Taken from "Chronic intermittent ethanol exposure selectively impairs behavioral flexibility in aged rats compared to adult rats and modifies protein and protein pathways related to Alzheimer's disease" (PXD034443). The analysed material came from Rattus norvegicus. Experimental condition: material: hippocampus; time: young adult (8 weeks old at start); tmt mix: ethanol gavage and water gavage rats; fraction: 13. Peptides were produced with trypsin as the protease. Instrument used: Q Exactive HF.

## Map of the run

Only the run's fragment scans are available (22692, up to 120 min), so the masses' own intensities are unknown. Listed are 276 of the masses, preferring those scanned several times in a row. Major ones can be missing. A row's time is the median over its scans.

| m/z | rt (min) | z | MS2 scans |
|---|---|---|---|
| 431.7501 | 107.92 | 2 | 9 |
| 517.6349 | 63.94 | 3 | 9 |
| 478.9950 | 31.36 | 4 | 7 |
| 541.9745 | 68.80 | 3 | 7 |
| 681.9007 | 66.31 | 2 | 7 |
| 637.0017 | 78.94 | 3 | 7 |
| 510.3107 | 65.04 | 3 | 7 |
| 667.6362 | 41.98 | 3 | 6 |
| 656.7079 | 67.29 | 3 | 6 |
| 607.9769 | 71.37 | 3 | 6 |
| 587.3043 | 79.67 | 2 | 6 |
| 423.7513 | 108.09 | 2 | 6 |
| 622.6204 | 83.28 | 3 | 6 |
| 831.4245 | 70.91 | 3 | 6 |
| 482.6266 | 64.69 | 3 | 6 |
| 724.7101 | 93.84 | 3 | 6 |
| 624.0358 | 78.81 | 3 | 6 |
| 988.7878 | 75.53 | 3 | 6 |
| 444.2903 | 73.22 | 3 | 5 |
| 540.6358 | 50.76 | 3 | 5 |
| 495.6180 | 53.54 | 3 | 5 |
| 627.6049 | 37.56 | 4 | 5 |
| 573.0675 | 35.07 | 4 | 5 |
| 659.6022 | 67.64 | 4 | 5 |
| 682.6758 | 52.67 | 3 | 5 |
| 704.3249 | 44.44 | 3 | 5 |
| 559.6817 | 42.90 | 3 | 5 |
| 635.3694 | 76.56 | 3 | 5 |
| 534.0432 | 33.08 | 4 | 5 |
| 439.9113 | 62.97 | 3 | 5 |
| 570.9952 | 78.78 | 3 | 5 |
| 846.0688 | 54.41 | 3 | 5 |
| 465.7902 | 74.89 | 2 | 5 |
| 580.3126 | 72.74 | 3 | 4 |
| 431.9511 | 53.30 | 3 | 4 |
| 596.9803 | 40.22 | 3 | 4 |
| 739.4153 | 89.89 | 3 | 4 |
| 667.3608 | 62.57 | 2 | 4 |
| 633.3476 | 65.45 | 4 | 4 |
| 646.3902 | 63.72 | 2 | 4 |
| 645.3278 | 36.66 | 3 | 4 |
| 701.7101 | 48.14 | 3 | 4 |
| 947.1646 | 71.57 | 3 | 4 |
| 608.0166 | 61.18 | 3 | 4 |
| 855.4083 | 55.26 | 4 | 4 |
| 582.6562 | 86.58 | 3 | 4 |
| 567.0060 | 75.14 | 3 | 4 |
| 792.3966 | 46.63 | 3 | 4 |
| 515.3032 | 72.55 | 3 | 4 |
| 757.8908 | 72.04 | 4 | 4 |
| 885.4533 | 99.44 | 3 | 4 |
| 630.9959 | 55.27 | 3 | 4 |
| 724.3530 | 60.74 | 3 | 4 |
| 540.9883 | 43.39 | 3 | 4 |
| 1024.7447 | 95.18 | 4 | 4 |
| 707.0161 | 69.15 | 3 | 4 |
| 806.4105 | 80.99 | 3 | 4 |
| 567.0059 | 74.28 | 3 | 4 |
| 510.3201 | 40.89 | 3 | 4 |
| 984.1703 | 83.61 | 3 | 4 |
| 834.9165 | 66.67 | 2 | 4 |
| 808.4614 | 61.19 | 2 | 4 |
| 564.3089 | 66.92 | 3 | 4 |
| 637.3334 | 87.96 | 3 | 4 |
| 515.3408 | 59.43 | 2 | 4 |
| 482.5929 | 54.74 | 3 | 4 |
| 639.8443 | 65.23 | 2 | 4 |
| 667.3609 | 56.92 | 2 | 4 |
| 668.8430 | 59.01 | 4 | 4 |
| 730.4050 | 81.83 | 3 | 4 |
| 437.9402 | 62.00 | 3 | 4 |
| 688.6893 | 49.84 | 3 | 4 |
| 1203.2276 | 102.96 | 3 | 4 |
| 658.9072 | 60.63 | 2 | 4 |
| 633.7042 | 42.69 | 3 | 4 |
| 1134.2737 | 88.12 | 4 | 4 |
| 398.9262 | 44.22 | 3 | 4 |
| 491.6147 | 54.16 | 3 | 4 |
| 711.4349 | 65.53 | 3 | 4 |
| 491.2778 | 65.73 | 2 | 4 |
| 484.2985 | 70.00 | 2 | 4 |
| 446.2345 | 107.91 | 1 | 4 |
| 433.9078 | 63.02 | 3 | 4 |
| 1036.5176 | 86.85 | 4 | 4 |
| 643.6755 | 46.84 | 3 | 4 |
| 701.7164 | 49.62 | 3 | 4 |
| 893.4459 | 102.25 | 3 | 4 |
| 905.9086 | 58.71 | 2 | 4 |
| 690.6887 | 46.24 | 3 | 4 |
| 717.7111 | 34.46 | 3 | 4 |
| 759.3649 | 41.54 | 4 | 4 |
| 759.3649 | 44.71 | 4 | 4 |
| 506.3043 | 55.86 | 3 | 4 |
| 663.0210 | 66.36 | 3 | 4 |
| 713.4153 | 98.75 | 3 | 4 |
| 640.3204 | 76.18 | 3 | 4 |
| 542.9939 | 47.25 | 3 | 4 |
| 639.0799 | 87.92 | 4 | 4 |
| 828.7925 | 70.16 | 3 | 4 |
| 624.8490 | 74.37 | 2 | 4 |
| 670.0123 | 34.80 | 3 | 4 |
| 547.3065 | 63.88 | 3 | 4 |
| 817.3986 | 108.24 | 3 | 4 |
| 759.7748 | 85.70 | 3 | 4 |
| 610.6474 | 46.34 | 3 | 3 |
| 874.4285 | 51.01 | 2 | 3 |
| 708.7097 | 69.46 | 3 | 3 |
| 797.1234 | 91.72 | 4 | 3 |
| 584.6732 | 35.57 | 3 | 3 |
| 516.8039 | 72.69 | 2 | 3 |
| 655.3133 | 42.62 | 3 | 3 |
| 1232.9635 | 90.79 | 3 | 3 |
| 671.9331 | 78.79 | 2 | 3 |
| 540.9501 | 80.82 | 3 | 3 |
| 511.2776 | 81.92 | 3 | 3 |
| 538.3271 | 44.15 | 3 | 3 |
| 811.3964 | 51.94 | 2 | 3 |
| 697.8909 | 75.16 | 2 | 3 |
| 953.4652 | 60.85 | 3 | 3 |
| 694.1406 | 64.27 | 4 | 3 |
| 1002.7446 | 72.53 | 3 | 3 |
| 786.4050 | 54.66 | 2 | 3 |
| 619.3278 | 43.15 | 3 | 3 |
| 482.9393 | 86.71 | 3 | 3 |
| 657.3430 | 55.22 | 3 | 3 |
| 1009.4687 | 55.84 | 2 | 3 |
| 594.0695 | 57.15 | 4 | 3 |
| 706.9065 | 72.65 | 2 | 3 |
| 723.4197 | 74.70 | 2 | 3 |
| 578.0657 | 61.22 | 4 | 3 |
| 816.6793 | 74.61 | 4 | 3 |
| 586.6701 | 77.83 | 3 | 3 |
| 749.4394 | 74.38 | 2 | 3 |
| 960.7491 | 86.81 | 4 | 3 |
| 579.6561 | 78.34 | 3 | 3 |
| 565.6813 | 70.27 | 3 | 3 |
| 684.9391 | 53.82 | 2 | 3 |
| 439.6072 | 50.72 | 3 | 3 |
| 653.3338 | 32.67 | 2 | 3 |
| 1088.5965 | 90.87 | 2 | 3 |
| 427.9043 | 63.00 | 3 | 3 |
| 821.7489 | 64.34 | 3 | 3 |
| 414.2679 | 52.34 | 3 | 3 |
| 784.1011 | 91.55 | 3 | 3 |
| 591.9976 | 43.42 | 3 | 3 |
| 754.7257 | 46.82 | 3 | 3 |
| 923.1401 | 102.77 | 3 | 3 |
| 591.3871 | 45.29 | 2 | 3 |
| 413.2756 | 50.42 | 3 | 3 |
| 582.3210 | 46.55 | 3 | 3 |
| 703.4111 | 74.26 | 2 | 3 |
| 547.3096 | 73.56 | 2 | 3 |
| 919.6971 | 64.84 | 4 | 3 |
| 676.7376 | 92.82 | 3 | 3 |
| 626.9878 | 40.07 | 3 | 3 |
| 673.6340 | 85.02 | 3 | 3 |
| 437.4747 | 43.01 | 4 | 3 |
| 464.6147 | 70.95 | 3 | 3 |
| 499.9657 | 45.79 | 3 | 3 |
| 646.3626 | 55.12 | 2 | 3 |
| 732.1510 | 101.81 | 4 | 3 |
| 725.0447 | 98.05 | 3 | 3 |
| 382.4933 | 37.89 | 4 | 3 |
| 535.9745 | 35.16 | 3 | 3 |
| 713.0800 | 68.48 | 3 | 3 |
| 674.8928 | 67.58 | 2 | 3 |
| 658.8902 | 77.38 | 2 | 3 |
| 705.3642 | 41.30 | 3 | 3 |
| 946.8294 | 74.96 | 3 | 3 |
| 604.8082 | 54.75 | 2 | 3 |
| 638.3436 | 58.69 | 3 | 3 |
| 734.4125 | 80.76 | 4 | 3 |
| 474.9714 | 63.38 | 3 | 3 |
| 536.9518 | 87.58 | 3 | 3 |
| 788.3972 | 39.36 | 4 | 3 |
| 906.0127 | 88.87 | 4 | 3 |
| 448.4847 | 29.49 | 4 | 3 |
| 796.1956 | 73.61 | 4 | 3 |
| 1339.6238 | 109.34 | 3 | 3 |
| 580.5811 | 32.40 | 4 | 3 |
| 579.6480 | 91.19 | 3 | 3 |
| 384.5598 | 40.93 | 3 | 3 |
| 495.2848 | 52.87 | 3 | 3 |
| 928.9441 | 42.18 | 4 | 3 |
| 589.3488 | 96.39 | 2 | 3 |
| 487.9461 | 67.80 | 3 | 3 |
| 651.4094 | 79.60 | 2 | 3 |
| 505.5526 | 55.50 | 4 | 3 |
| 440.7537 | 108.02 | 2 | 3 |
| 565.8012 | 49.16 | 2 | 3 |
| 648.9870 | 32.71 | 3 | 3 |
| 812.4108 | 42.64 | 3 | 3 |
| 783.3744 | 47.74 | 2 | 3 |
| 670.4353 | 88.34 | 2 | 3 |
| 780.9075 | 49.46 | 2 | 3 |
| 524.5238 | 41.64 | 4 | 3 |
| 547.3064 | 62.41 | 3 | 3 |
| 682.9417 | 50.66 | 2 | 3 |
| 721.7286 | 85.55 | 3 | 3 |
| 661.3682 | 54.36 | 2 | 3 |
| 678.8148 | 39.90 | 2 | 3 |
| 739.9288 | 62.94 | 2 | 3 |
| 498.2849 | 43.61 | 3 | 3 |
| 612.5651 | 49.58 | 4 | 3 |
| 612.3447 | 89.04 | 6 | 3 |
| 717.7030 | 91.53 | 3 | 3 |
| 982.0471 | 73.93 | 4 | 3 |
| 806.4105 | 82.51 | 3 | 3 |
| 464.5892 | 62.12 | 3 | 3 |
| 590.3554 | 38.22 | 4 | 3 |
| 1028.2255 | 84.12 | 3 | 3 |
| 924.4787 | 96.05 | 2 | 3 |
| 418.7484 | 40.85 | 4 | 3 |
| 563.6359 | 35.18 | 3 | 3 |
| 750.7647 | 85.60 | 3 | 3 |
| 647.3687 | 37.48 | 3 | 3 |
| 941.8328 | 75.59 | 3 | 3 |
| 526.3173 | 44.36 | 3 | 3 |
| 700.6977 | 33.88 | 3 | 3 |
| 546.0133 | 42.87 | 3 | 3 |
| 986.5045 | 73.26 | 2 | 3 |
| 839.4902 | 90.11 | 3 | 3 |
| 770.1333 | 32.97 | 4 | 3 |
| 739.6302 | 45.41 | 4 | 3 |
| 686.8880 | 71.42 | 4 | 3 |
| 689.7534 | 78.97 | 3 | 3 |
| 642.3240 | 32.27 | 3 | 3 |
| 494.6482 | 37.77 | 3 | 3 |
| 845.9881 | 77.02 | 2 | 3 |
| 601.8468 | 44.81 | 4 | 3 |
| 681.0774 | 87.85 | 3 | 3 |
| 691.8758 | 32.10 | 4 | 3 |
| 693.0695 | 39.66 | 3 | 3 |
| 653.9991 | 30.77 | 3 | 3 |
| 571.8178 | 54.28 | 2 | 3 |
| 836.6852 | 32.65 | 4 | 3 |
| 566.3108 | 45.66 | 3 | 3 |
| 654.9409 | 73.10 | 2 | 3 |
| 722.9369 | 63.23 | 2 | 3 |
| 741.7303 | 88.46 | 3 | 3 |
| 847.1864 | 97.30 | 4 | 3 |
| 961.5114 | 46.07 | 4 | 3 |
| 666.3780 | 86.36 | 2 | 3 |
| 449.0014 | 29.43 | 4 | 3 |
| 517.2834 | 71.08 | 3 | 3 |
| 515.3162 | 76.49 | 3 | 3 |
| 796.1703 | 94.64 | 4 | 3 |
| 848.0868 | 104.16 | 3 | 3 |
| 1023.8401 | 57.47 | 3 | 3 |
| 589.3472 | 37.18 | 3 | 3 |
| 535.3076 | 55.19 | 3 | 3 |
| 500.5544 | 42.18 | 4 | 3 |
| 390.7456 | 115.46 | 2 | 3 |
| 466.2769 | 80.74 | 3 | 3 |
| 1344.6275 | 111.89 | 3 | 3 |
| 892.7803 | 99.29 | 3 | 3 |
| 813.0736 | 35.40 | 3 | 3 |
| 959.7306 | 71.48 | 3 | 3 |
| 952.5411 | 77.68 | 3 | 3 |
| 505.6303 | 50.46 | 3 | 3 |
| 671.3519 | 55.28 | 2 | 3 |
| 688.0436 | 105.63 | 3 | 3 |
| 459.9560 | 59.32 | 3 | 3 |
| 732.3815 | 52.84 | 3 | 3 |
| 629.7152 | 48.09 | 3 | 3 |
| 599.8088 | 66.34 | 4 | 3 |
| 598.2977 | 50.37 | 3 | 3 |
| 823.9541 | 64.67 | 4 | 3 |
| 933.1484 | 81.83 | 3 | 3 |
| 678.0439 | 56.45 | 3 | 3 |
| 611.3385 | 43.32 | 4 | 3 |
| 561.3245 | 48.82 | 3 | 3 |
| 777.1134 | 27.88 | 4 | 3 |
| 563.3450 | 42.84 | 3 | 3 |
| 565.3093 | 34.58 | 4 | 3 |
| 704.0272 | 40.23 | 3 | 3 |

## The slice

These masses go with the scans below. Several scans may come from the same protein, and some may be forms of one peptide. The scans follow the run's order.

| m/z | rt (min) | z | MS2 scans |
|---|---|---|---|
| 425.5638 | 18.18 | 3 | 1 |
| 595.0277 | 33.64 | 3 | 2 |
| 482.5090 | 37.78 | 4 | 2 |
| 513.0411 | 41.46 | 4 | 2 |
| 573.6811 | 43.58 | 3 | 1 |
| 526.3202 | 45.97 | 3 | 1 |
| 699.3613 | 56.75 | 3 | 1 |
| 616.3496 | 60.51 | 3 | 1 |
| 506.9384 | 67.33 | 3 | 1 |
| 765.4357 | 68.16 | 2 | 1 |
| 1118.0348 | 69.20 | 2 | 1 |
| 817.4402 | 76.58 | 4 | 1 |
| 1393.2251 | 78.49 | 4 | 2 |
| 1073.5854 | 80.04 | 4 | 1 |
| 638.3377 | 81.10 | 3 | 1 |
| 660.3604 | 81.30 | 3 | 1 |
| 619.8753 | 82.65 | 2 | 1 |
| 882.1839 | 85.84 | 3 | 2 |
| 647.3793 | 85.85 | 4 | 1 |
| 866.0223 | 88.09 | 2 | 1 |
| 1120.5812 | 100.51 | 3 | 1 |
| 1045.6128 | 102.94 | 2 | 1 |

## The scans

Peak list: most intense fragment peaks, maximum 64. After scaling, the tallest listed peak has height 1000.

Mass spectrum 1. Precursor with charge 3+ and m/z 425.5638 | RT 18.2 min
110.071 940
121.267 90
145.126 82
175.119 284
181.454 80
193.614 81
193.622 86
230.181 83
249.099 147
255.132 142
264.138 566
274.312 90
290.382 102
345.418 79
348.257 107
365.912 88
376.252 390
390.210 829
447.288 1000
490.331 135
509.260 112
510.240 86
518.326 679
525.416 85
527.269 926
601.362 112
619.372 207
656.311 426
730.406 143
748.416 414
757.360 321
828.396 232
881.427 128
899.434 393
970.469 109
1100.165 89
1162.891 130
Proposed sequence: (tmtpro)-AAATEHSQR [0.99]
Assigned peaks: 110.071 = immonium H | 175.119 = y1 | 255.132 = y4-H2O++ | 264.138 = y4++ | 348.257 = a1 | 376.252 = b1 | 390.210 = y3 | 447.288 = b2 | 490.331 = a3 | 509.260 = y4-H2O | 510.240 = y4-NH3 | 518.326 = b3 | 527.269 = y4 | 601.362 = b4-H2O | 619.372 = b4 | 656.311 = y5 | 730.406 = b5-H2O | 748.416 = b5 | 757.360 = y6 | 828.396 = y7 | 881.427 = y8-H2O | 899.434 = y8

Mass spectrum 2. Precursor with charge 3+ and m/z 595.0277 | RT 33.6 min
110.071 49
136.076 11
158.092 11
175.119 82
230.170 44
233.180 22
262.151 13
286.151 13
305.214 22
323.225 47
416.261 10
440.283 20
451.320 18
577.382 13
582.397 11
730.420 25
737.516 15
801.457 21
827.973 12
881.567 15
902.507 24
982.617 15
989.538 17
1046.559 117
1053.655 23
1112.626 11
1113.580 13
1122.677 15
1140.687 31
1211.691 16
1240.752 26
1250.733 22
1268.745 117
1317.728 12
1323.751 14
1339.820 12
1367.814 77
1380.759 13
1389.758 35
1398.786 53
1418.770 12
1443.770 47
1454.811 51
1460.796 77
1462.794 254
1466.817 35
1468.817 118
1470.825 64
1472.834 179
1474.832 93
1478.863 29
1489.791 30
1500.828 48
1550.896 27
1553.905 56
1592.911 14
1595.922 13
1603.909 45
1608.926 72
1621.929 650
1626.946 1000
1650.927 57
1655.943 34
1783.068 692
Proposed sequence: (tmtpro)-K(tmtpro)GSTASQVLQR [0.90]
Assigned peaks: 158.092 = y1-NH3 | 175.119 = y1 | 286.151 = y2-NH3 | 305.214 = intact tag | 416.261 = y3 | 730.420 = y6 | 737.516 = b1 | 801.457 = y7 | 881.567 = b3 | 902.507 = y8 | 982.617 = b4 | 989.538 = y9 | 1046.559 = y10 | 1053.655 = b5 | 1122.677 = b6-H2O | 1140.687 = b6 | 1240.752 = a7 | 1250.733 = b7-H2O | 1268.745 = b7 | 1339.820 = a8 | 1367.814 = b8 | 1783.068 = precursor

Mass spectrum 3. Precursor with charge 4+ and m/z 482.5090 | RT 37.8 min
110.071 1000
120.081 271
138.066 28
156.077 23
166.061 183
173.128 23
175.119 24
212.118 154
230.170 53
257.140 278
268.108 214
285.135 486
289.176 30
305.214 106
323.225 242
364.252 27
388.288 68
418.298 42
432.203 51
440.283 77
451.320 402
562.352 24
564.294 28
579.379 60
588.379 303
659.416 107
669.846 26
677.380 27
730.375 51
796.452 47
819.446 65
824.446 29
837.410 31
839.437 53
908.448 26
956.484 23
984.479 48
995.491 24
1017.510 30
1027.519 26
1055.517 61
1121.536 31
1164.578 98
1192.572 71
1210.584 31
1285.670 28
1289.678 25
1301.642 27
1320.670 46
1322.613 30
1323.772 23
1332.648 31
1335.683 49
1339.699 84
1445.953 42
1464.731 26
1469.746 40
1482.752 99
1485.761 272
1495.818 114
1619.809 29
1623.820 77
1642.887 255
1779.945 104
Proposed sequence: (tmtpro)-FHFGDSLC(cam)AHK(tmtpro) [0.99]
Assigned peaks: 110.071 = immonium H | 120.081 = immonium F | 305.214 = intact tag | 451.320 = y1 | 588.379 = y2 | 659.416 = y3 | 669.846 = y9++ | 819.446 = y4 | 995.491 = b6 | 1320.670 = y9-H2O

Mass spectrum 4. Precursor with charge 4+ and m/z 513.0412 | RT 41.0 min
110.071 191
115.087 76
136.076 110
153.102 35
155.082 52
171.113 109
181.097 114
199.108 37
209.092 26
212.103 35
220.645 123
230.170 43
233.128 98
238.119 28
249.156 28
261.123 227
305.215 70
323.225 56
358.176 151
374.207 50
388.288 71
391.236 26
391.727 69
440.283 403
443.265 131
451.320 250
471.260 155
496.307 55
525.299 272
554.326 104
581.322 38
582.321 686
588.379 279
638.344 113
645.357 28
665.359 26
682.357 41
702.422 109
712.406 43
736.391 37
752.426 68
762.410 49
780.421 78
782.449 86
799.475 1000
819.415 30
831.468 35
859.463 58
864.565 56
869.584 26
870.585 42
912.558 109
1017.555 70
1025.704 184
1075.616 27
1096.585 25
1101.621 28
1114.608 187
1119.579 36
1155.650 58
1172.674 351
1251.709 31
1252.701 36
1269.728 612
Proposed sequence: (tmtpro)-YGGPTPPYIPNHK(tmtpro) [0.99]
Assigned peaks: 110.071 = immonium H | 136.076 = immonium Y | 155.082 = internal GP | 171.113 = internal PT-CO | 181.097 = internal PT-H2O | 199.108 = internal PT | 212.103 = internal PN | 233.128 = internal PY-CO | 261.123 = internal PY | 305.215 = intact tag | 358.176 = internal PPY | 374.207 = internal PYI | 391.727 = y4-NH3++ | 440.283 = a1 | 451.320 = y1 | 471.260 = internal PPYI | 525.299 = b2 | 554.326 = a3 | 582.321 = b3 | 588.379 = y2 | 682.357 = internal PPYIPN | 702.422 = y3 | 752.426 = a5 | 762.410 = b5-H2O | 780.421 = b5 | 782.449 = y4-NH3 | 799.475 = y4 | 859.463 = b6-H2O | 912.558 = y5 | 1075.616 = y6 | 1119.579 = b8-H2O | 1155.650 = y7-NH3 | 1172.674 = y7 | 1252.701 = y8-NH3 | 1269.728 = y8

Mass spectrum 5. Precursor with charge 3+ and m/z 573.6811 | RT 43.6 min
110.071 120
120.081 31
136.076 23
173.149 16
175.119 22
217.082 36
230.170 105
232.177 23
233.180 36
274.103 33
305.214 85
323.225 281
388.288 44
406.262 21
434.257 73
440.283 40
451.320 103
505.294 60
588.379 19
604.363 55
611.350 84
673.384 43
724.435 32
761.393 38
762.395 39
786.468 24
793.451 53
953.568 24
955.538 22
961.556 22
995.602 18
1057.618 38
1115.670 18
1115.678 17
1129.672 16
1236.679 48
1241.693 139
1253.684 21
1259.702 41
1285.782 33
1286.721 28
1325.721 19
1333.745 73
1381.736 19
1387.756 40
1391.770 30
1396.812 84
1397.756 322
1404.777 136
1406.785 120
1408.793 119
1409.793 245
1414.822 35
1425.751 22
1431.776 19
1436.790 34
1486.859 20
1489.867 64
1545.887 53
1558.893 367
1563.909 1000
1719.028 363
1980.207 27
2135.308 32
Proposed sequence: unknown

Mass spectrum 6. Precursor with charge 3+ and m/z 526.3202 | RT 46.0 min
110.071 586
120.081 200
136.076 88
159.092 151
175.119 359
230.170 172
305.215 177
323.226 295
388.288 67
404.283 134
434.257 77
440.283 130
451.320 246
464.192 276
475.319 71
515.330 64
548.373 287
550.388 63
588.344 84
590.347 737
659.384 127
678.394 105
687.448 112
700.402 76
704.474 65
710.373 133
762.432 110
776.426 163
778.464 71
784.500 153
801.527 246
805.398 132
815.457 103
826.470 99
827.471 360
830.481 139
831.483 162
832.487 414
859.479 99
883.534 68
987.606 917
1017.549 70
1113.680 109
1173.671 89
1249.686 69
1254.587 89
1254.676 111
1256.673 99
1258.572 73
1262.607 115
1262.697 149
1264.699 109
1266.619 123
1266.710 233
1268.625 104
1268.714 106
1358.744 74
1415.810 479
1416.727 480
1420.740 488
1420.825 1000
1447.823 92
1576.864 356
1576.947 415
Proposed sequence: (tmtpro)-VADWPPK(tmtpro)R [0.99]
Assigned peaks: 159.092 = immonium W | 175.119 = y1 | 305.215 = intact tag | 404.283 = b1 | 475.319 = b2 | 590.347 = b3 | 687.448 = y3-NH3 | 704.474 = y3 | 776.426 = b4 | 784.500 = y4-NH3 | 801.527 = y4 | 987.606 = y5 | 1173.671 = y7 | 1576.947 = precursor

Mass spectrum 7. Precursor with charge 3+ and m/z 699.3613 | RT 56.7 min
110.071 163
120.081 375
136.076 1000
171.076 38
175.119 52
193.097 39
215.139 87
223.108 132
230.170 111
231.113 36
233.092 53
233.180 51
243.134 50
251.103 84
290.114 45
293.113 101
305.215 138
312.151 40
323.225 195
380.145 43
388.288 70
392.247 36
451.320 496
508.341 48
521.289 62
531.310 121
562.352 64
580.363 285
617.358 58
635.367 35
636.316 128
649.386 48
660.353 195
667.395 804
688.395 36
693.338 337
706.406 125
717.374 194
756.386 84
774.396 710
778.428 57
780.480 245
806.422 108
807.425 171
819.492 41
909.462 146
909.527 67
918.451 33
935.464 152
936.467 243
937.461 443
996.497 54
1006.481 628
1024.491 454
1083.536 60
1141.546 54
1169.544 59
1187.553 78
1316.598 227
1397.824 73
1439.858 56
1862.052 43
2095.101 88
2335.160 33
Proposed sequence: (tmtpro)-PEEGGYSYEISEK(tmtpro) [0.99]
Assigned peaks: 136.076 = immonium Y | 215.139 = internal EI-CO | 223.108 = internal YS-CO | 233.092 = internal YS-H2O | 243.134 = internal EI | 251.103 = internal YS | 293.113 = internal YE | 305.215 = intact tag | 380.145 = internal SYE | 451.320 = y1 | 531.310 = b2 | 562.352 = y2-H2O | 580.363 = y2 | 649.386 = y3-H2O | 660.353 = b3 | 667.395 = y3 | 717.374 = b4 | 756.386 = b5-H2O | 774.396 = b5 | 780.480 = y4 | 909.462 = a6 | 909.527 = y5 | 937.461 = b6 | 996.497 = a7 | 1006.481 = b7-H2O | 1024.491 = b7 | 1169.544 = b8-H2O | 1187.553 = b8 | 1316.598 = b9

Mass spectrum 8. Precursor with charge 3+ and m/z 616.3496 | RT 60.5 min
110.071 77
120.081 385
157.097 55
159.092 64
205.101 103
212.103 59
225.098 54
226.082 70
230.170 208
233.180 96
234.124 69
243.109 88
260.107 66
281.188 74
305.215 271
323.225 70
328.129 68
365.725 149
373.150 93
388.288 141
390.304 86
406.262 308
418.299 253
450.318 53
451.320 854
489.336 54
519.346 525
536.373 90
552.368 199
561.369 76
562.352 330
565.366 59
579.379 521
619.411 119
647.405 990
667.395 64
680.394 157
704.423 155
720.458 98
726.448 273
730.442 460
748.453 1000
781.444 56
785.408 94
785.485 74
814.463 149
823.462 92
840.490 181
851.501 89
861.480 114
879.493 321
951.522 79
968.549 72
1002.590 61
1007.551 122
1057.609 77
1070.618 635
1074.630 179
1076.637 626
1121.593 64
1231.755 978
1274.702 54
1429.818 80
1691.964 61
Proposed sequence: (tmtpro)-TLQTMQNFQK(tmtpro) [0.99]
Assigned peaks: 120.081 = immonium F | 243.109 = internal QN | 260.107 = internal MQ | 305.215 = intact tag | 406.262 = b1 | 451.320 = y1 | 519.346 = b2 | 561.369 = y2-H2O | 562.352 = y2-NH3 | 579.379 = y2 | 619.411 = a3 | 647.405 = b3 | 720.458 = a4 | 726.448 = y3 | 730.442 = b4-H2O | 748.453 = b4 | 823.462 = y4-NH3 | 840.490 = y4 | 851.501 = a5 | 861.480 = b5-H2O | 879.493 = b5 | 951.522 = y5-NH3 | 968.549 = y5 | 1007.551 = b6 | 1121.593 = b7

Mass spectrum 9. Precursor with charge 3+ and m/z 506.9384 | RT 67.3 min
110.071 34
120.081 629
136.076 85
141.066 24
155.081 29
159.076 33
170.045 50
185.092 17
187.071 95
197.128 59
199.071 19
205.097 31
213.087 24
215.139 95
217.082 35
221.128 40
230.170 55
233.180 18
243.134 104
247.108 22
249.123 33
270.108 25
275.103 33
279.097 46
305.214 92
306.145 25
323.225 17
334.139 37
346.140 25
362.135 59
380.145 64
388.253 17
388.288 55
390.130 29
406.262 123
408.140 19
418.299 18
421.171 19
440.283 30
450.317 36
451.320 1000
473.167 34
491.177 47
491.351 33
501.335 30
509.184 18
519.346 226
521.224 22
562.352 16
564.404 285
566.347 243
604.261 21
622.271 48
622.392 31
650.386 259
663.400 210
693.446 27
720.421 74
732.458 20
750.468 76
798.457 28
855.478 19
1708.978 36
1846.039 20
Proposed sequence: IEYDTFGELK(tmtpro) [0.99]
Assigned peaks: 120.081 = immonium F | 136.076 = immonium Y | 159.076 = internal GE-CO | 187.071 = internal GE | 199.071 = internal DT-H2O | 205.097 = internal FG | 215.139 = a2 | 217.082 = internal DT | 221.128 = internal TF-CO | 243.134 = b2 | 249.123 = internal TF | 279.097 = internal YD | 305.214 = intact tag | 306.145 = internal TFG | 334.139 = internal FGE | 362.135 = internal YDT-H2O | 380.145 = internal YDT | 390.130 = internal EYD-H2O | 408.140 = internal EYD | 421.171 = internal DTFG | 451.320 = y1 | 509.184 = internal EYDT | 521.224 = b4 | 564.404 = y2 | 604.261 = b5-H2O | 622.271 = b5 | 693.446 = y3 | 732.458 = y4-H2O | 750.468 = y4

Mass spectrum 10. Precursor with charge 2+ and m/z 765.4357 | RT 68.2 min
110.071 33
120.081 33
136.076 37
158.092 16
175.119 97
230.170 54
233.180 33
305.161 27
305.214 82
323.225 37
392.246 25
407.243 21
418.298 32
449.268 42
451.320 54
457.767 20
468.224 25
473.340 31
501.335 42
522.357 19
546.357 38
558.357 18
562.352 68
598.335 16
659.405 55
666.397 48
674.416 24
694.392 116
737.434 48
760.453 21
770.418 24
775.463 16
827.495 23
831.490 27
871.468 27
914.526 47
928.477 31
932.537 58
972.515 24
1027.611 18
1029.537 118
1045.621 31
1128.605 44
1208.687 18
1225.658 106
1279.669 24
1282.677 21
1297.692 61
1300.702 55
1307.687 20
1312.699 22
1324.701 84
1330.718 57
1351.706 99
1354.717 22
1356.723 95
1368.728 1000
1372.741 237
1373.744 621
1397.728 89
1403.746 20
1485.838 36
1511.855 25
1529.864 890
Proposed sequence: (tmtpro)-PVGTTATLYFR [0.99]
Assigned peaks: 120.081 = immonium F | 136.076 = immonium Y | 158.092 = y1-NH3 | 175.119 = y1 | 305.161 = y2-NH3 | 305.214 = intact tag | 468.224 = y3-NH3 | 473.340 = a2 | 501.335 = b2 | 558.357 = b3 | 598.335 = y4 | 659.405 = b4 | 760.453 = b5 | 770.418 = y6 | 831.490 = b6 | 871.468 = y7 | 914.526 = b7-H2O | 932.537 = b7 | 972.515 = y8 | 1027.611 = b8-H2O | 1029.537 = y9 | 1045.621 = b8 | 1128.605 = y10 | 1208.687 = b9 | 1529.864 = precursor

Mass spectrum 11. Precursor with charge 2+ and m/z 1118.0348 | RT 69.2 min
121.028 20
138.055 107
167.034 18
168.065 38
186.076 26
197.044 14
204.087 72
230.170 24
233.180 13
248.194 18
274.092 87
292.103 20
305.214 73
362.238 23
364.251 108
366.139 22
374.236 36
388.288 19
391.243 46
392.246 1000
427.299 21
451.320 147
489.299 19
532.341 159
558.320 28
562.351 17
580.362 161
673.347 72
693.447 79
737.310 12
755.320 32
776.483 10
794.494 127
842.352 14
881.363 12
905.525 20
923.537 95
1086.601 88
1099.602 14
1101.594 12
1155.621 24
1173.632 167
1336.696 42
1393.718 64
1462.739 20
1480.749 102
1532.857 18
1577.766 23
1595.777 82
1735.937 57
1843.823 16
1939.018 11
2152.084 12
Proposed sequence: (tmtpro)-SPC(triox)DSGYSYETIEK(tmtpro) [0.90]
Assigned peaks: 305.214 = intact tag | 364.251 = a1 | 392.246 = b1 | 451.320 = y1 | 489.299 = b2 | 562.351 = y2-H2O | 580.362 = y2 | 693.447 = y3 | 737.310 = b4-H2O | 755.320 = b4 | 776.483 = y4-H2O | 794.494 = y4 | 842.352 = b5 | 881.363 = b6-H2O | 905.525 = y5-H2O | 923.537 = y5 | 1086.601 = y6 | 1155.621 = y7-H2O | 1173.632 = y7 | 1336.696 = y8 | 1393.718 = y9 | 1462.739 = y10-H2O | 1480.749 = y10 | 1577.766 = y11-H2O | 1595.777 = y11 | 1843.823 = y13

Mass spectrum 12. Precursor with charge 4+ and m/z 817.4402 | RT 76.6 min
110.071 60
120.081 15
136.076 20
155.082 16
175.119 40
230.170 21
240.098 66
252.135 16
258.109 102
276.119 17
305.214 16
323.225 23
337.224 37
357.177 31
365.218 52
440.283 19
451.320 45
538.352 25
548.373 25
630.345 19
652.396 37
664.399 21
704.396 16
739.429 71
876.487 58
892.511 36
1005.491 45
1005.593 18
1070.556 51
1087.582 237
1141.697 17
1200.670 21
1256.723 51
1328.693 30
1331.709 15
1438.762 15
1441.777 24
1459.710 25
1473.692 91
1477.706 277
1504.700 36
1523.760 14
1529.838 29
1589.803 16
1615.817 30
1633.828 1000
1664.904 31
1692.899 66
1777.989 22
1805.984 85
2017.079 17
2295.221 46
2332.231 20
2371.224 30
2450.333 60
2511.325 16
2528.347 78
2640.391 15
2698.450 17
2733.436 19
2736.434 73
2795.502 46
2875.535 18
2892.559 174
Proposed sequence: (tmtpro)-SSTVPPGLPVYLDLC(cam)YIPNHSNSK(tmtpro) [0.90]
Assigned peaks: 110.071 = immonium H | 136.076 = immonium Y | 252.135 = internal PPG | 305.214 = intact tag | 365.218 = internal PPGL | 451.320 = y1 | 538.352 = y2 | 652.396 = y3 | 739.429 = y4 | 876.487 = y5 | 1070.556 = y7-NH3 | 1087.582 = y7 | 1200.670 = y8 | 1523.760 = y10

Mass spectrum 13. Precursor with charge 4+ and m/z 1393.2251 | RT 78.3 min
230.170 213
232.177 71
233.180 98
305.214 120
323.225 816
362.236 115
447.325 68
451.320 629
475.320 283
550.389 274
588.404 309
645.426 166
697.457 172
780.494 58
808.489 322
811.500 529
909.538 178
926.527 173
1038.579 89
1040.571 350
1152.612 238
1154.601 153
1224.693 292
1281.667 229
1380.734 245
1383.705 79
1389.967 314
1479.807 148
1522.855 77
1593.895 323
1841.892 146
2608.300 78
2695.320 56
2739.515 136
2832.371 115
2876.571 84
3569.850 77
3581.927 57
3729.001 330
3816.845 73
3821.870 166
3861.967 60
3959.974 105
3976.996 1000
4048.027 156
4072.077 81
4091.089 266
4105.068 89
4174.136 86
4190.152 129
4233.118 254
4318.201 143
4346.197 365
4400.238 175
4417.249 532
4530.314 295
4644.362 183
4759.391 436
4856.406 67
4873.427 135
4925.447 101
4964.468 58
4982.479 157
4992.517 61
Proposed sequence: (tmtpro)-AVLDALLEGK(tmtpro)AQWGSNMQVTLIPTHDSEVM(ox)REWYQETHEK(tmtpro) isolated at M+1 [0.25] or (tmtpro)-AVLDALLEGK(tmtpro)AQWGSNMQVTLIPTHDSEVMREW(ox)YQETHEK(tmtpro) isolated at M+1 [0.15] or (tmtpro)-AVLDALLEGK(tmtpro)AQWGSNM(ox)QVTLIPTHDSEVMREWYQETHEK(tmtpro) isolated at M+1 [0.10] or (tmtpro)-AVLDALLEGK(tmtpro)AQW(ox)GSNMQVTLIPTHDSEVMREWYQETHEK(tmtpro) isolated at M+1 [0.05]
Assigned peaks (first sequence): 305.214 = intact tag | 447.325 = a2 | 451.320 = y1 | 475.320 = b2 | 588.404 = b3 | 1522.855 = b23++ | 4964.468 = y37-NH3

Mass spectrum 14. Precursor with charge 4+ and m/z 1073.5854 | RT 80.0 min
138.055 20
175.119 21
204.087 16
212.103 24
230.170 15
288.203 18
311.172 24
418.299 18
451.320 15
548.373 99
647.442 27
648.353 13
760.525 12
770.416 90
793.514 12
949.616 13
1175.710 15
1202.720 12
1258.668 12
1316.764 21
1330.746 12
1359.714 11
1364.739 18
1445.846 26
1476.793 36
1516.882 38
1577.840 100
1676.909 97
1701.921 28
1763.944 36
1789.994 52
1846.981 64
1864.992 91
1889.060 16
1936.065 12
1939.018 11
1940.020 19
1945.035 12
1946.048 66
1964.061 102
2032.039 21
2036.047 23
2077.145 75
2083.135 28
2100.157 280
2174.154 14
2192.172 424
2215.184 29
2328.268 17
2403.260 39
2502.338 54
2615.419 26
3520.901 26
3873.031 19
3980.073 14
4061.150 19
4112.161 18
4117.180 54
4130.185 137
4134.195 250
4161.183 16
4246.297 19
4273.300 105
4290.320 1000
Proposed sequence: (tmtpro)-LYLVRPEQAAAC(cam)STVLDPNVLVTC(cam)NK(tmtpro)PQQEIR [0.99]
Assigned peaks: 175.119 = y1 | 212.103 = internal PN | 288.203 = y2 | 311.172 = internal PNV | 418.299 = b1 | 770.416 = y6 | 793.514 = b4 | 949.616 = b5 | 1175.710 = b7 | 1202.720 = y7 | 1316.764 = y8 | 1445.846 = b10 | 1476.793 = y9 | 1516.882 = b11 | 1577.840 = y10 | 1676.909 = b12 | 1763.944 = b13 | 1789.994 = y12 | 1846.981 = b14-H2O | 1864.992 = b14 | 1889.060 = y13 | 1936.065 = a15 | 1946.048 = b15-H2O | 1964.061 = b15 | 2077.145 = b16 | 2083.135 = y15-NH3 | 2100.157 = y15 | 2174.154 = b17-H2O | 2192.172 = b17 | 2215.184 = y16 | 2328.268 = y17 | 2403.260 = b19 | 2502.338 = b20 | 2615.419 = b21 | 4117.180 = b31

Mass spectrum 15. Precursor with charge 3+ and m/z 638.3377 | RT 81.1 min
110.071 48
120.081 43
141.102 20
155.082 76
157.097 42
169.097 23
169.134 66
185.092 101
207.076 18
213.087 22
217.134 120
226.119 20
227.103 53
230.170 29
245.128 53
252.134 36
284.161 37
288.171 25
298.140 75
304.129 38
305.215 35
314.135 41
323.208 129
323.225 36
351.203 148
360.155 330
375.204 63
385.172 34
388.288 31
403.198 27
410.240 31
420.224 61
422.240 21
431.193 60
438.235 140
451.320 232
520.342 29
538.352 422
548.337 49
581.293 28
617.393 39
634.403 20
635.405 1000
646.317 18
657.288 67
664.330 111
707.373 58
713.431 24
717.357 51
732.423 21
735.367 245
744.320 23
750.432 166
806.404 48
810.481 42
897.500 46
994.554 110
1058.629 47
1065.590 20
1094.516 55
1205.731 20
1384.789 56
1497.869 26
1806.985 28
Proposed sequence: (ac)-AAPGPVSPEAPFDPSK(tmtpro) [0.95]
Assigned peaks: 120.081 = immonium F | 141.102 = internal AP-CO | 155.082 = internal PG | 157.097 = a2 | 169.097 = internal AP | 185.092 = b2 | 213.087 = internal DP | 217.134 = internal PF-CO | 226.119 = internal APG | 227.103 = internal PE | 245.128 = internal PF | 252.134 = internal PGP | 284.161 = internal PVS | 298.140 = internal PEA | 305.215 = intact tag | 314.135 = internal SPE | 351.203 = internal PGPV | 360.155 = internal PFD | 385.172 = internal SPEA | 431.193 = internal APFD | 438.235 = internal PGPVS | 451.320 = y1 | 520.342 = y2-H2O | 538.352 = y2 | 581.293 = internal PVSPEA | 617.393 = y3-H2O | 635.405 = y3 | 657.288 = internal PEAPFD | 732.423 = y4-H2O | 750.432 = y4 | 897.500 = y5 | 994.554 = y6 | 1065.590 = y7

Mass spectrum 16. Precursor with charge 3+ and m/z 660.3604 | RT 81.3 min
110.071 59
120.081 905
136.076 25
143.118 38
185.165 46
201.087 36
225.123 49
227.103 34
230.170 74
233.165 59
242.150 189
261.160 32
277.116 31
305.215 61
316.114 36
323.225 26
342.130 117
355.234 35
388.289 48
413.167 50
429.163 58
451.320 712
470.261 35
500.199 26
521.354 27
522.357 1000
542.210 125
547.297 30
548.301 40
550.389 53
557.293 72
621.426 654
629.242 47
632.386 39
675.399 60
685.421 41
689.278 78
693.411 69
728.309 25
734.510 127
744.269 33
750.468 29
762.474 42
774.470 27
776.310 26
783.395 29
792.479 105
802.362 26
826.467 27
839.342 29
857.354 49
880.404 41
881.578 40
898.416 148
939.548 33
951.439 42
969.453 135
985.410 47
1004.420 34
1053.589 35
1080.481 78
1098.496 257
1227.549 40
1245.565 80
Proposed sequence: LQLDSPEDAEFIVAK(tmtpro) [0.99]
Assigned peaks: 120.081 = immonium F | 201.087 = internal AE | 225.123 = b2-NH3 | 227.103 = internal PE | 233.165 = internal FI-CO | 242.150 = b2 | 261.160 = internal FI | 277.116 = internal EF | 305.215 = intact tag | 316.114 = internal EDA | 342.130 = internal PED | 355.234 = b3 | 413.167 = internal PEDA | 429.163 = internal DSPE | 451.320 = y1 | 470.261 = b4 | 522.357 = y2 | 542.210 = internal PEDAE | 557.293 = b5 | 621.426 = y3 | 689.278 = internal PEDAEF | 734.510 = y4 | 783.395 = b7 | 880.404 = b8-H2O | 881.578 = y5 | 898.416 = b8 | 951.439 = b9-H2O | 969.453 = b9 | 1080.481 = b10-H2O | 1098.496 = b10 | 1227.549 = b11-H2O | 1245.565 = b11

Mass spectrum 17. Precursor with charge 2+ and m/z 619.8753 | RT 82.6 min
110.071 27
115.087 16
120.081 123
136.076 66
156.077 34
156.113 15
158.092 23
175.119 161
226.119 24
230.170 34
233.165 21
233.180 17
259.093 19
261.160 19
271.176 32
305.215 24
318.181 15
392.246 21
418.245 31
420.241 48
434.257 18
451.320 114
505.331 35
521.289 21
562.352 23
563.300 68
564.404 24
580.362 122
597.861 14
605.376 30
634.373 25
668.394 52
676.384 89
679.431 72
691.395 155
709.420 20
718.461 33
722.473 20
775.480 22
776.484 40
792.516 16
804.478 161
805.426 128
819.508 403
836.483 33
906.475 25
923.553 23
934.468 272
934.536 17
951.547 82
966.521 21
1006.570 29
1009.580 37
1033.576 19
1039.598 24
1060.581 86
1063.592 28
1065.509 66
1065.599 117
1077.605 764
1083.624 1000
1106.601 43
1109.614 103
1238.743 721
Proposed sequence: (tmtpro)-DTLGLFLR [0.99]
Assigned peaks: 120.081 = immonium F | 158.092 = y1-NH3 | 175.119 = y1 | 271.176 = y2-NH3 | 305.215 = intact tag | 318.181 = internal GLF | 392.246 = a1 | 418.245 = y3-NH3 | 420.241 = b1 | 521.289 = b2 | 605.376 = y5 | 634.373 = b3 | 691.395 = b4 | 718.461 = y6 | 776.484 = a5 | 804.478 = b5 | 819.508 = y7 | 923.553 = a6 | 951.547 = b6 | 1238.743 = precursor

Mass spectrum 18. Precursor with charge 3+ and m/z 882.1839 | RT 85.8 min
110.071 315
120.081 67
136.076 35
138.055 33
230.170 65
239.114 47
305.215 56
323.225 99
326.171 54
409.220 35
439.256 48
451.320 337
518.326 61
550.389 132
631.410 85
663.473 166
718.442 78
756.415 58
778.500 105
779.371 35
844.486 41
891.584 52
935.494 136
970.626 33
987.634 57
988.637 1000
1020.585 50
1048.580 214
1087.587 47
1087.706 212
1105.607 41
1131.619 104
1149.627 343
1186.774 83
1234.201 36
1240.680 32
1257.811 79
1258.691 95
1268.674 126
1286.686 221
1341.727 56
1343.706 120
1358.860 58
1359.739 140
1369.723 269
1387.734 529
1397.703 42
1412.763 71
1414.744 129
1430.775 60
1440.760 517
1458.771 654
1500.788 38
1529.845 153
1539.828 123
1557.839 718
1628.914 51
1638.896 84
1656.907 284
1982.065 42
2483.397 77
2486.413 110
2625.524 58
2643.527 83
Proposed sequence: (tmtpro)-GGVLSC(cam)GLTHTAVVPLDLVK(tmtpro) [0.99]
Assigned peaks: 110.071 = immonium H | 239.114 = internal TH | 305.215 = intact tag | 326.171 = internal PLD | 409.220 = internal GLTH | 439.256 = internal PLDL | 451.320 = y1 | 518.326 = b3 | 550.389 = y2 | 631.410 = b4 | 663.473 = y3 | 718.442 = b5 | 778.500 = y4 | 891.584 = y5 | 935.494 = b7 | 970.626 = y6-H2O | 988.637 = y6 | 1020.585 = a8 | 1048.580 = b8 | 1087.706 = y7 | 1131.619 = b9-H2O | 1149.627 = b9 | 1186.774 = y8 | 1257.811 = y9 | 1258.691 = a10 | 1268.674 = b10-H2O | 1286.686 = b10 | 1358.860 = y10 | 1359.739 = a11 | 1369.723 = b11-H2O | 1387.734 = b11 | 1430.775 = a12 | 1440.760 = b12-H2O | 1458.771 = b12 | 1529.845 = a13 | 1539.828 = b13-H2O | 1557.839 = b13 | 1628.914 = a14 | 1638.896 = b14-H2O | 1656.907 = b14 | 1982.065 = b17

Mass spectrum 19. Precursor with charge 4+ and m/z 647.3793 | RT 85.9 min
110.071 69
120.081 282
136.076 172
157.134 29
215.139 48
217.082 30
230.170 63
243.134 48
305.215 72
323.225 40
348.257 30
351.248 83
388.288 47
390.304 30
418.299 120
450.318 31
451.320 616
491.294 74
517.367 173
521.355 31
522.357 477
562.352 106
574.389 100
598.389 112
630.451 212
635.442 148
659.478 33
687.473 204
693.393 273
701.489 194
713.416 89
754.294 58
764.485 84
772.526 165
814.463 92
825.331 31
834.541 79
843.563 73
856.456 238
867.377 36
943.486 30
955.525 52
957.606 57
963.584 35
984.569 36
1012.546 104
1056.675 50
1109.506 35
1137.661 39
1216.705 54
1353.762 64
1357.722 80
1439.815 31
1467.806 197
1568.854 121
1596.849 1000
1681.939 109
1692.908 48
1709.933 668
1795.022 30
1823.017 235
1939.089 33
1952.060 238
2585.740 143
Proposed sequence: (tmtpro)-IVLAAAGGVC(cam)HNELLELAK(tmtpro) [0.99]
Assigned peaks: 110.071 = immonium H | 215.139 = internal EL-CO | 243.134 = internal EL | 305.215 = intact tag | 390.304 = a1 | 418.299 = b1 | 451.320 = y1 | 517.367 = b2 | 522.357 = y2 | 630.451 = b3 | 635.442 = y3 | 701.489 = b4 | 764.485 = y4 | 772.526 = b5 | 843.563 = b6 | 957.606 = b8 | 1056.675 = b9 | 1216.705 = b10 | 1353.762 = b11 | 1439.815 = a12 | 1467.806 = b12 | 1568.854 = a13 | 1596.849 = b13 | 1681.939 = a14 | 1692.908 = b14-NH3 | 1709.933 = b14 | 1795.022 = a15 | 1823.017 = b15 | 1952.060 = b16

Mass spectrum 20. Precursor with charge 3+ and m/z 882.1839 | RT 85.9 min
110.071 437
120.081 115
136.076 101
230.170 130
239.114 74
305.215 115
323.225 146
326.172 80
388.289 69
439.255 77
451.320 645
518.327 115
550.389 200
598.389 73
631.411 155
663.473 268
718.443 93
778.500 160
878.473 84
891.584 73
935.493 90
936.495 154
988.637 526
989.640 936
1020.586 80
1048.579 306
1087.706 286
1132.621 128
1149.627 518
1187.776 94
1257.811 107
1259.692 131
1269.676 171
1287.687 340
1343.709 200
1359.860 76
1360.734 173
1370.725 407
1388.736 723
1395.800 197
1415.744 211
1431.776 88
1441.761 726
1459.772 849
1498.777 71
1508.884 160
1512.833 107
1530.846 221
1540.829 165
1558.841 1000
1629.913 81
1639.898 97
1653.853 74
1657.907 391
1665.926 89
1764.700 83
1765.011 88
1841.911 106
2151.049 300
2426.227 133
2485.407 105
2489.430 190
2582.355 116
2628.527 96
Same precursor as scan 18 and at about the same time. The peaks in common include scan 18's y1, y2, y3, y4, y5, y6, y7 and y9.
Proposed sequence: (tmtpro)-GGVLSC(cam)GLTHTAVVPLDLVK(tmtpro) [0.99]
Assigned peaks: 110.071 = immonium H | 305.215 = intact tag | 326.172 = internal PLD | 439.255 = internal PLDL | 451.320 = y1 | 518.327 = b3 | 550.389 = y2 | 631.411 = b4 | 663.473 = y3 | 718.443 = b5 | 778.500 = y4 | 878.473 = b6 | 891.584 = y5 | 935.493 = b7 | 988.637 = y6 | 1020.586 = a8 | 1048.579 = b8 | 1087.706 = y7 | 1149.627 = b9 | 1257.811 = y9

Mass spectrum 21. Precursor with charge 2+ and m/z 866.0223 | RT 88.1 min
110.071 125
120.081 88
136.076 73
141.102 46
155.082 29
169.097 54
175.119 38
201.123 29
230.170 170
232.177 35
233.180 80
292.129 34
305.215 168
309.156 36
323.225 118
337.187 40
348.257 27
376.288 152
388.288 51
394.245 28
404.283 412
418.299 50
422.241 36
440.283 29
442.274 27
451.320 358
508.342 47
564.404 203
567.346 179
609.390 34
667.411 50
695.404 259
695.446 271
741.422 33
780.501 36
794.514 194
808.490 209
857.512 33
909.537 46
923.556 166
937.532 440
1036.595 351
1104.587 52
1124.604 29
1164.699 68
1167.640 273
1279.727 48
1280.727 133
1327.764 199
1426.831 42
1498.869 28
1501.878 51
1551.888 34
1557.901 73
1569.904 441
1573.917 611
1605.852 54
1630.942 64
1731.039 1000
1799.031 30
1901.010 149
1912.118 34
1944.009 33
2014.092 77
Proposed sequence: (tmtpro)-VYQLEVMLK(tmtpro) [0.99]
Assigned peaks: 136.076 = immonium Y | 292.129 = internal YQ | 305.215 = intact tag | 376.288 = a1 | 404.283 = b1 | 451.320 = y1 | 564.404 = y2 | 567.346 = b2 | 667.411 = a3 | 695.404 = b3 | 695.446 = y3 | 794.514 = y4 | 808.490 = b4 | 857.512 = precursor-NH3++ | 909.537 = a5 | 923.556 = y5 | 937.532 = b5 | 1036.595 = b6 | 1164.699 = y7 | 1167.640 = b7 | 1280.727 = b8 | 1327.764 = y8 | 1731.039 = precursor

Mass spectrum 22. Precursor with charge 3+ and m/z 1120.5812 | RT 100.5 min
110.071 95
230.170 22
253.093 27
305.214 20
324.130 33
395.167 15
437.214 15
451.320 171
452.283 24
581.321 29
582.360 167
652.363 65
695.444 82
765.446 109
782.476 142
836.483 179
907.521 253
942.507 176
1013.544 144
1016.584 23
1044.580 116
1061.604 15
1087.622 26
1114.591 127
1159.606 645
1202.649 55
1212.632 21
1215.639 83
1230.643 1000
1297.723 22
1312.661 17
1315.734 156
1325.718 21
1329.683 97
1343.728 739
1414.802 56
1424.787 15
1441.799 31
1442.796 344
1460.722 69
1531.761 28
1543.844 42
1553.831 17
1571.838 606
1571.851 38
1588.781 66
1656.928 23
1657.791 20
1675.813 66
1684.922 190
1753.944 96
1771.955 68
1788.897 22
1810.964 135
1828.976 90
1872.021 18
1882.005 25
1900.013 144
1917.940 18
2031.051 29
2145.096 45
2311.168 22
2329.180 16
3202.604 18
Proposed sequence: (tmtpro)-FEALAAHDALVELSGAMNTTAC(cam)SLMK(tmtpro) [0.99]
Assigned peaks: 110.071 = immonium H | 253.093 = internal HD | 305.214 = intact tag | 324.130 = internal AHD | 395.167 = internal AAHD | 437.214 = internal HDAL | 451.320 = y1 | 452.283 = b1 | 581.321 = b2 | 582.360 = y2 | 652.363 = b3 | 695.444 = y3 | 765.446 = b4 | 782.476 = y4 | 836.483 = b5 | 907.521 = b6 | 942.507 = y5 | 1013.544 = y6 | 1016.584 = a7 | 1044.580 = b7 | 1114.591 = y7 | 1159.606 = b8 | 1202.649 = a9 | 1212.632 = b9-H2O | 1215.639 = y8 | 1230.643 = b9 | 1312.661 = y9-NH3 | 1315.734 = a10 | 1325.718 = b10-H2O | 1329.683 = y9 | 1343.728 = b10 | 1414.802 = a11 | 1424.787 = b11-H2O | 1442.796 = b11 | 1460.722 = y10 | 1531.761 = y11 | 1543.844 = a12 | 1553.831 = b12-H2O | 1571.838 = b12 | 1588.781 = y12 | 1656.928 = a13 | 1657.791 = y13-H2O | 1675.813 = y13 | 1684.922 = b13 | 1753.944 = b14-H2O | 1771.955 = b14 | 1788.897 = y14 | 1810.964 = b15-H2O | 1828.976 = b15 | 1872.021 = a16 | 1882.005 = b16-H2O | 1900.013 = b16 | 1917.940 = y15 | 2031.051 = b17 | 2145.096 = b18 | 2329.180 = b20-H2O

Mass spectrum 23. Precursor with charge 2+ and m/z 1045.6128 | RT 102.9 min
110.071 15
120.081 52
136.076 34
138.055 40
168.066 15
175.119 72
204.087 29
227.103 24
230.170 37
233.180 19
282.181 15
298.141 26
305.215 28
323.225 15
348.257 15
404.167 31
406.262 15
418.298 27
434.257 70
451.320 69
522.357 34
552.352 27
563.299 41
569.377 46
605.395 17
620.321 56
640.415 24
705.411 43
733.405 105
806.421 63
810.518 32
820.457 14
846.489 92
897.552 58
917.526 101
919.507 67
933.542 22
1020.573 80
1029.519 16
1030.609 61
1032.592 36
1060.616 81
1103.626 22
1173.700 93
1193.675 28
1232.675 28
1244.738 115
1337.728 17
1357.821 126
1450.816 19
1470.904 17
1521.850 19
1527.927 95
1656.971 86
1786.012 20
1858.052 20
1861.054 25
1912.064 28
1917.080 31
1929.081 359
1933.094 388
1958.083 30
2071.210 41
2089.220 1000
Proposed sequence: (tmtpro)-EEGILALYSGIAPALLR [0.99]
Assigned peaks: 136.076 = immonium Y | 175.119 = y1 | 282.181 = internal IAP | 305.215 = intact tag | 406.262 = a1 | 434.257 = b1 | 552.352 = y5-NH3 | 563.299 = b2 | 569.377 = y5 | 620.321 = b3 | 640.415 = y6 | 705.411 = a4 | 733.405 = b4 | 810.518 = y8 | 846.489 = b5 | 897.552 = y9 | 917.526 = b6 | 1030.609 = b7 | 1060.616 = y10 | 1173.700 = y11 | 1193.675 = b8 | 1244.738 = y12 | 1337.728 = b10 | 1357.821 = y13 | 1450.816 = b11 | 1470.904 = y14 | 1521.850 = b12 | 1527.927 = y15 | 1656.971 = y16

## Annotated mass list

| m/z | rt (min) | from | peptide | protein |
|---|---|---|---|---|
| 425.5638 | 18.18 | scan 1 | (tmtpro)-AAATEHSQR | Psmd3 |
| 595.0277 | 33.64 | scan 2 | (tmtpro)-K(tmtpro)GSTASQVLQR | Slc25a3 |
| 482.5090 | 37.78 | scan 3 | (tmtpro)-FHFGDSLC(cam)AHK(tmtpro) | Pmpcb |
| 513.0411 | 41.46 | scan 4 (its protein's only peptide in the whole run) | (tmtpro)-YGGPTPPYIPNHK(tmtpro) | Necab2 (rests on one peptide) |
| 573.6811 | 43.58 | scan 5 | unknown | - |
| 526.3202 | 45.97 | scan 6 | (tmtpro)-VADWPPK(tmtpro)R | Sipa1l3 |
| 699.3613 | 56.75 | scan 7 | (tmtpro)-PEEGGYSYEISEK(tmtpro) | Map1b |
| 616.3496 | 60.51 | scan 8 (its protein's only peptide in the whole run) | (tmtpro)-TLQTMQNFQK(tmtpro) | Chmp2b (rests on one peptide) |
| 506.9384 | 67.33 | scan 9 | IEYDTFGELK(tmtpro) | Fh |
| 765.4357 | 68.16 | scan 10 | (tmtpro)-PVGTTATLYFR | Tecr |
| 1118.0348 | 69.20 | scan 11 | (tmtpro)-SPC(triox)DSGYSYETIEK(tmtpro) | Map1b |
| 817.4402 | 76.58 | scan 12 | (tmtpro)-SSTVPPGLPVYLDLC(cam)YIPNHSNSK(tmtpro) | Map1b |
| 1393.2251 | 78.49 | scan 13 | (tmtpro)-AVLDALLEGK(tmtpro)AQWGSNMQVTLIPTHDSEVM(ox)REWYQETHEK(tmtpro) isolated at M+1 (only a guess) | Map1b, if the peptide is right |
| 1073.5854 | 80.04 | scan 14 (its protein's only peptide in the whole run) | (tmtpro)-LYLVRPEQAAAC(cam)STVLDPNVLVTC(cam)NK(tmtpro)PQQEIR | Efnb1 (rests on one peptide) |
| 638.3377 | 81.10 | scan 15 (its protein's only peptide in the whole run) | (ac)-AAPGPVSPEAPFDPSK(tmtpro) | Higd2a (rests on one peptide) |
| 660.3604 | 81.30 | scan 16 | LQLDSPEDAEFIVAK(tmtpro) | Psmd3 |
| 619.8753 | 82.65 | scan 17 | (tmtpro)-DTLGLFLR | Snrnp200 |
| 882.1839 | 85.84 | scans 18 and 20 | (tmtpro)-GGVLSC(cam)GLTHTAVVPLDLVK(tmtpro) | Slc25a3 |
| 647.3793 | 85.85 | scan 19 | (tmtpro)-IVLAAAGGVC(cam)HNELLELAK(tmtpro) | Pmpcb |
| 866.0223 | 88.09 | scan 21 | (tmtpro)-VYQLEVMLK(tmtpro) | Sipa1l3 |
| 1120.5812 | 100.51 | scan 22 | (tmtpro)-FEALAAHDALVELSGAMNTTAC(cam)SLMK(tmtpro) | Fh |
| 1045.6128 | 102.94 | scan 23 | (tmtpro)-EEGILALYSGIAPALLR | Slc25a14 |

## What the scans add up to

- Scans 1 and 16: 2 peptides of 26S proteasome non-ATPase regulatory subunit 3 (Psmd3, A6HIT6). These scans cover residues 53-61 and 422-436 of its 530 residues.
- Scans 2, 18 and 20: 2 peptides of Solute carrier family 25 member 3 (Slc25a3, P16036). These scans cover residues 65-84 and 289-299 of its 356 residues.
- Scans 3 and 19: 2 peptides of Mitochondrial-processing peptidase subunit beta (Pmpcb, Q03346). These scans cover residues 239-268 of its 489 residues.
- Scans 6 and 21: 2 peptides of Signal-induced proliferation-associated 1 like 3 (Sipa1l3, F1LYG2). These scans cover residues 77-84 and 1713-1721 of its 1776 residues.
- Scans 7, 11 and 12: 3 peptides of Microtubule-associated protein 1B (Map1b, P15205). These scans cover residues 1908-1921, 1943-1955 and 2340-2363 of its 2461 residues. Scan 13 may belong here too.
- Scans 9 and 22: 2 peptides of Fumarate hydratase, mitochondrial (Fh, P14408). These scans cover residues 49-58 and 309-334 of its 507 residues.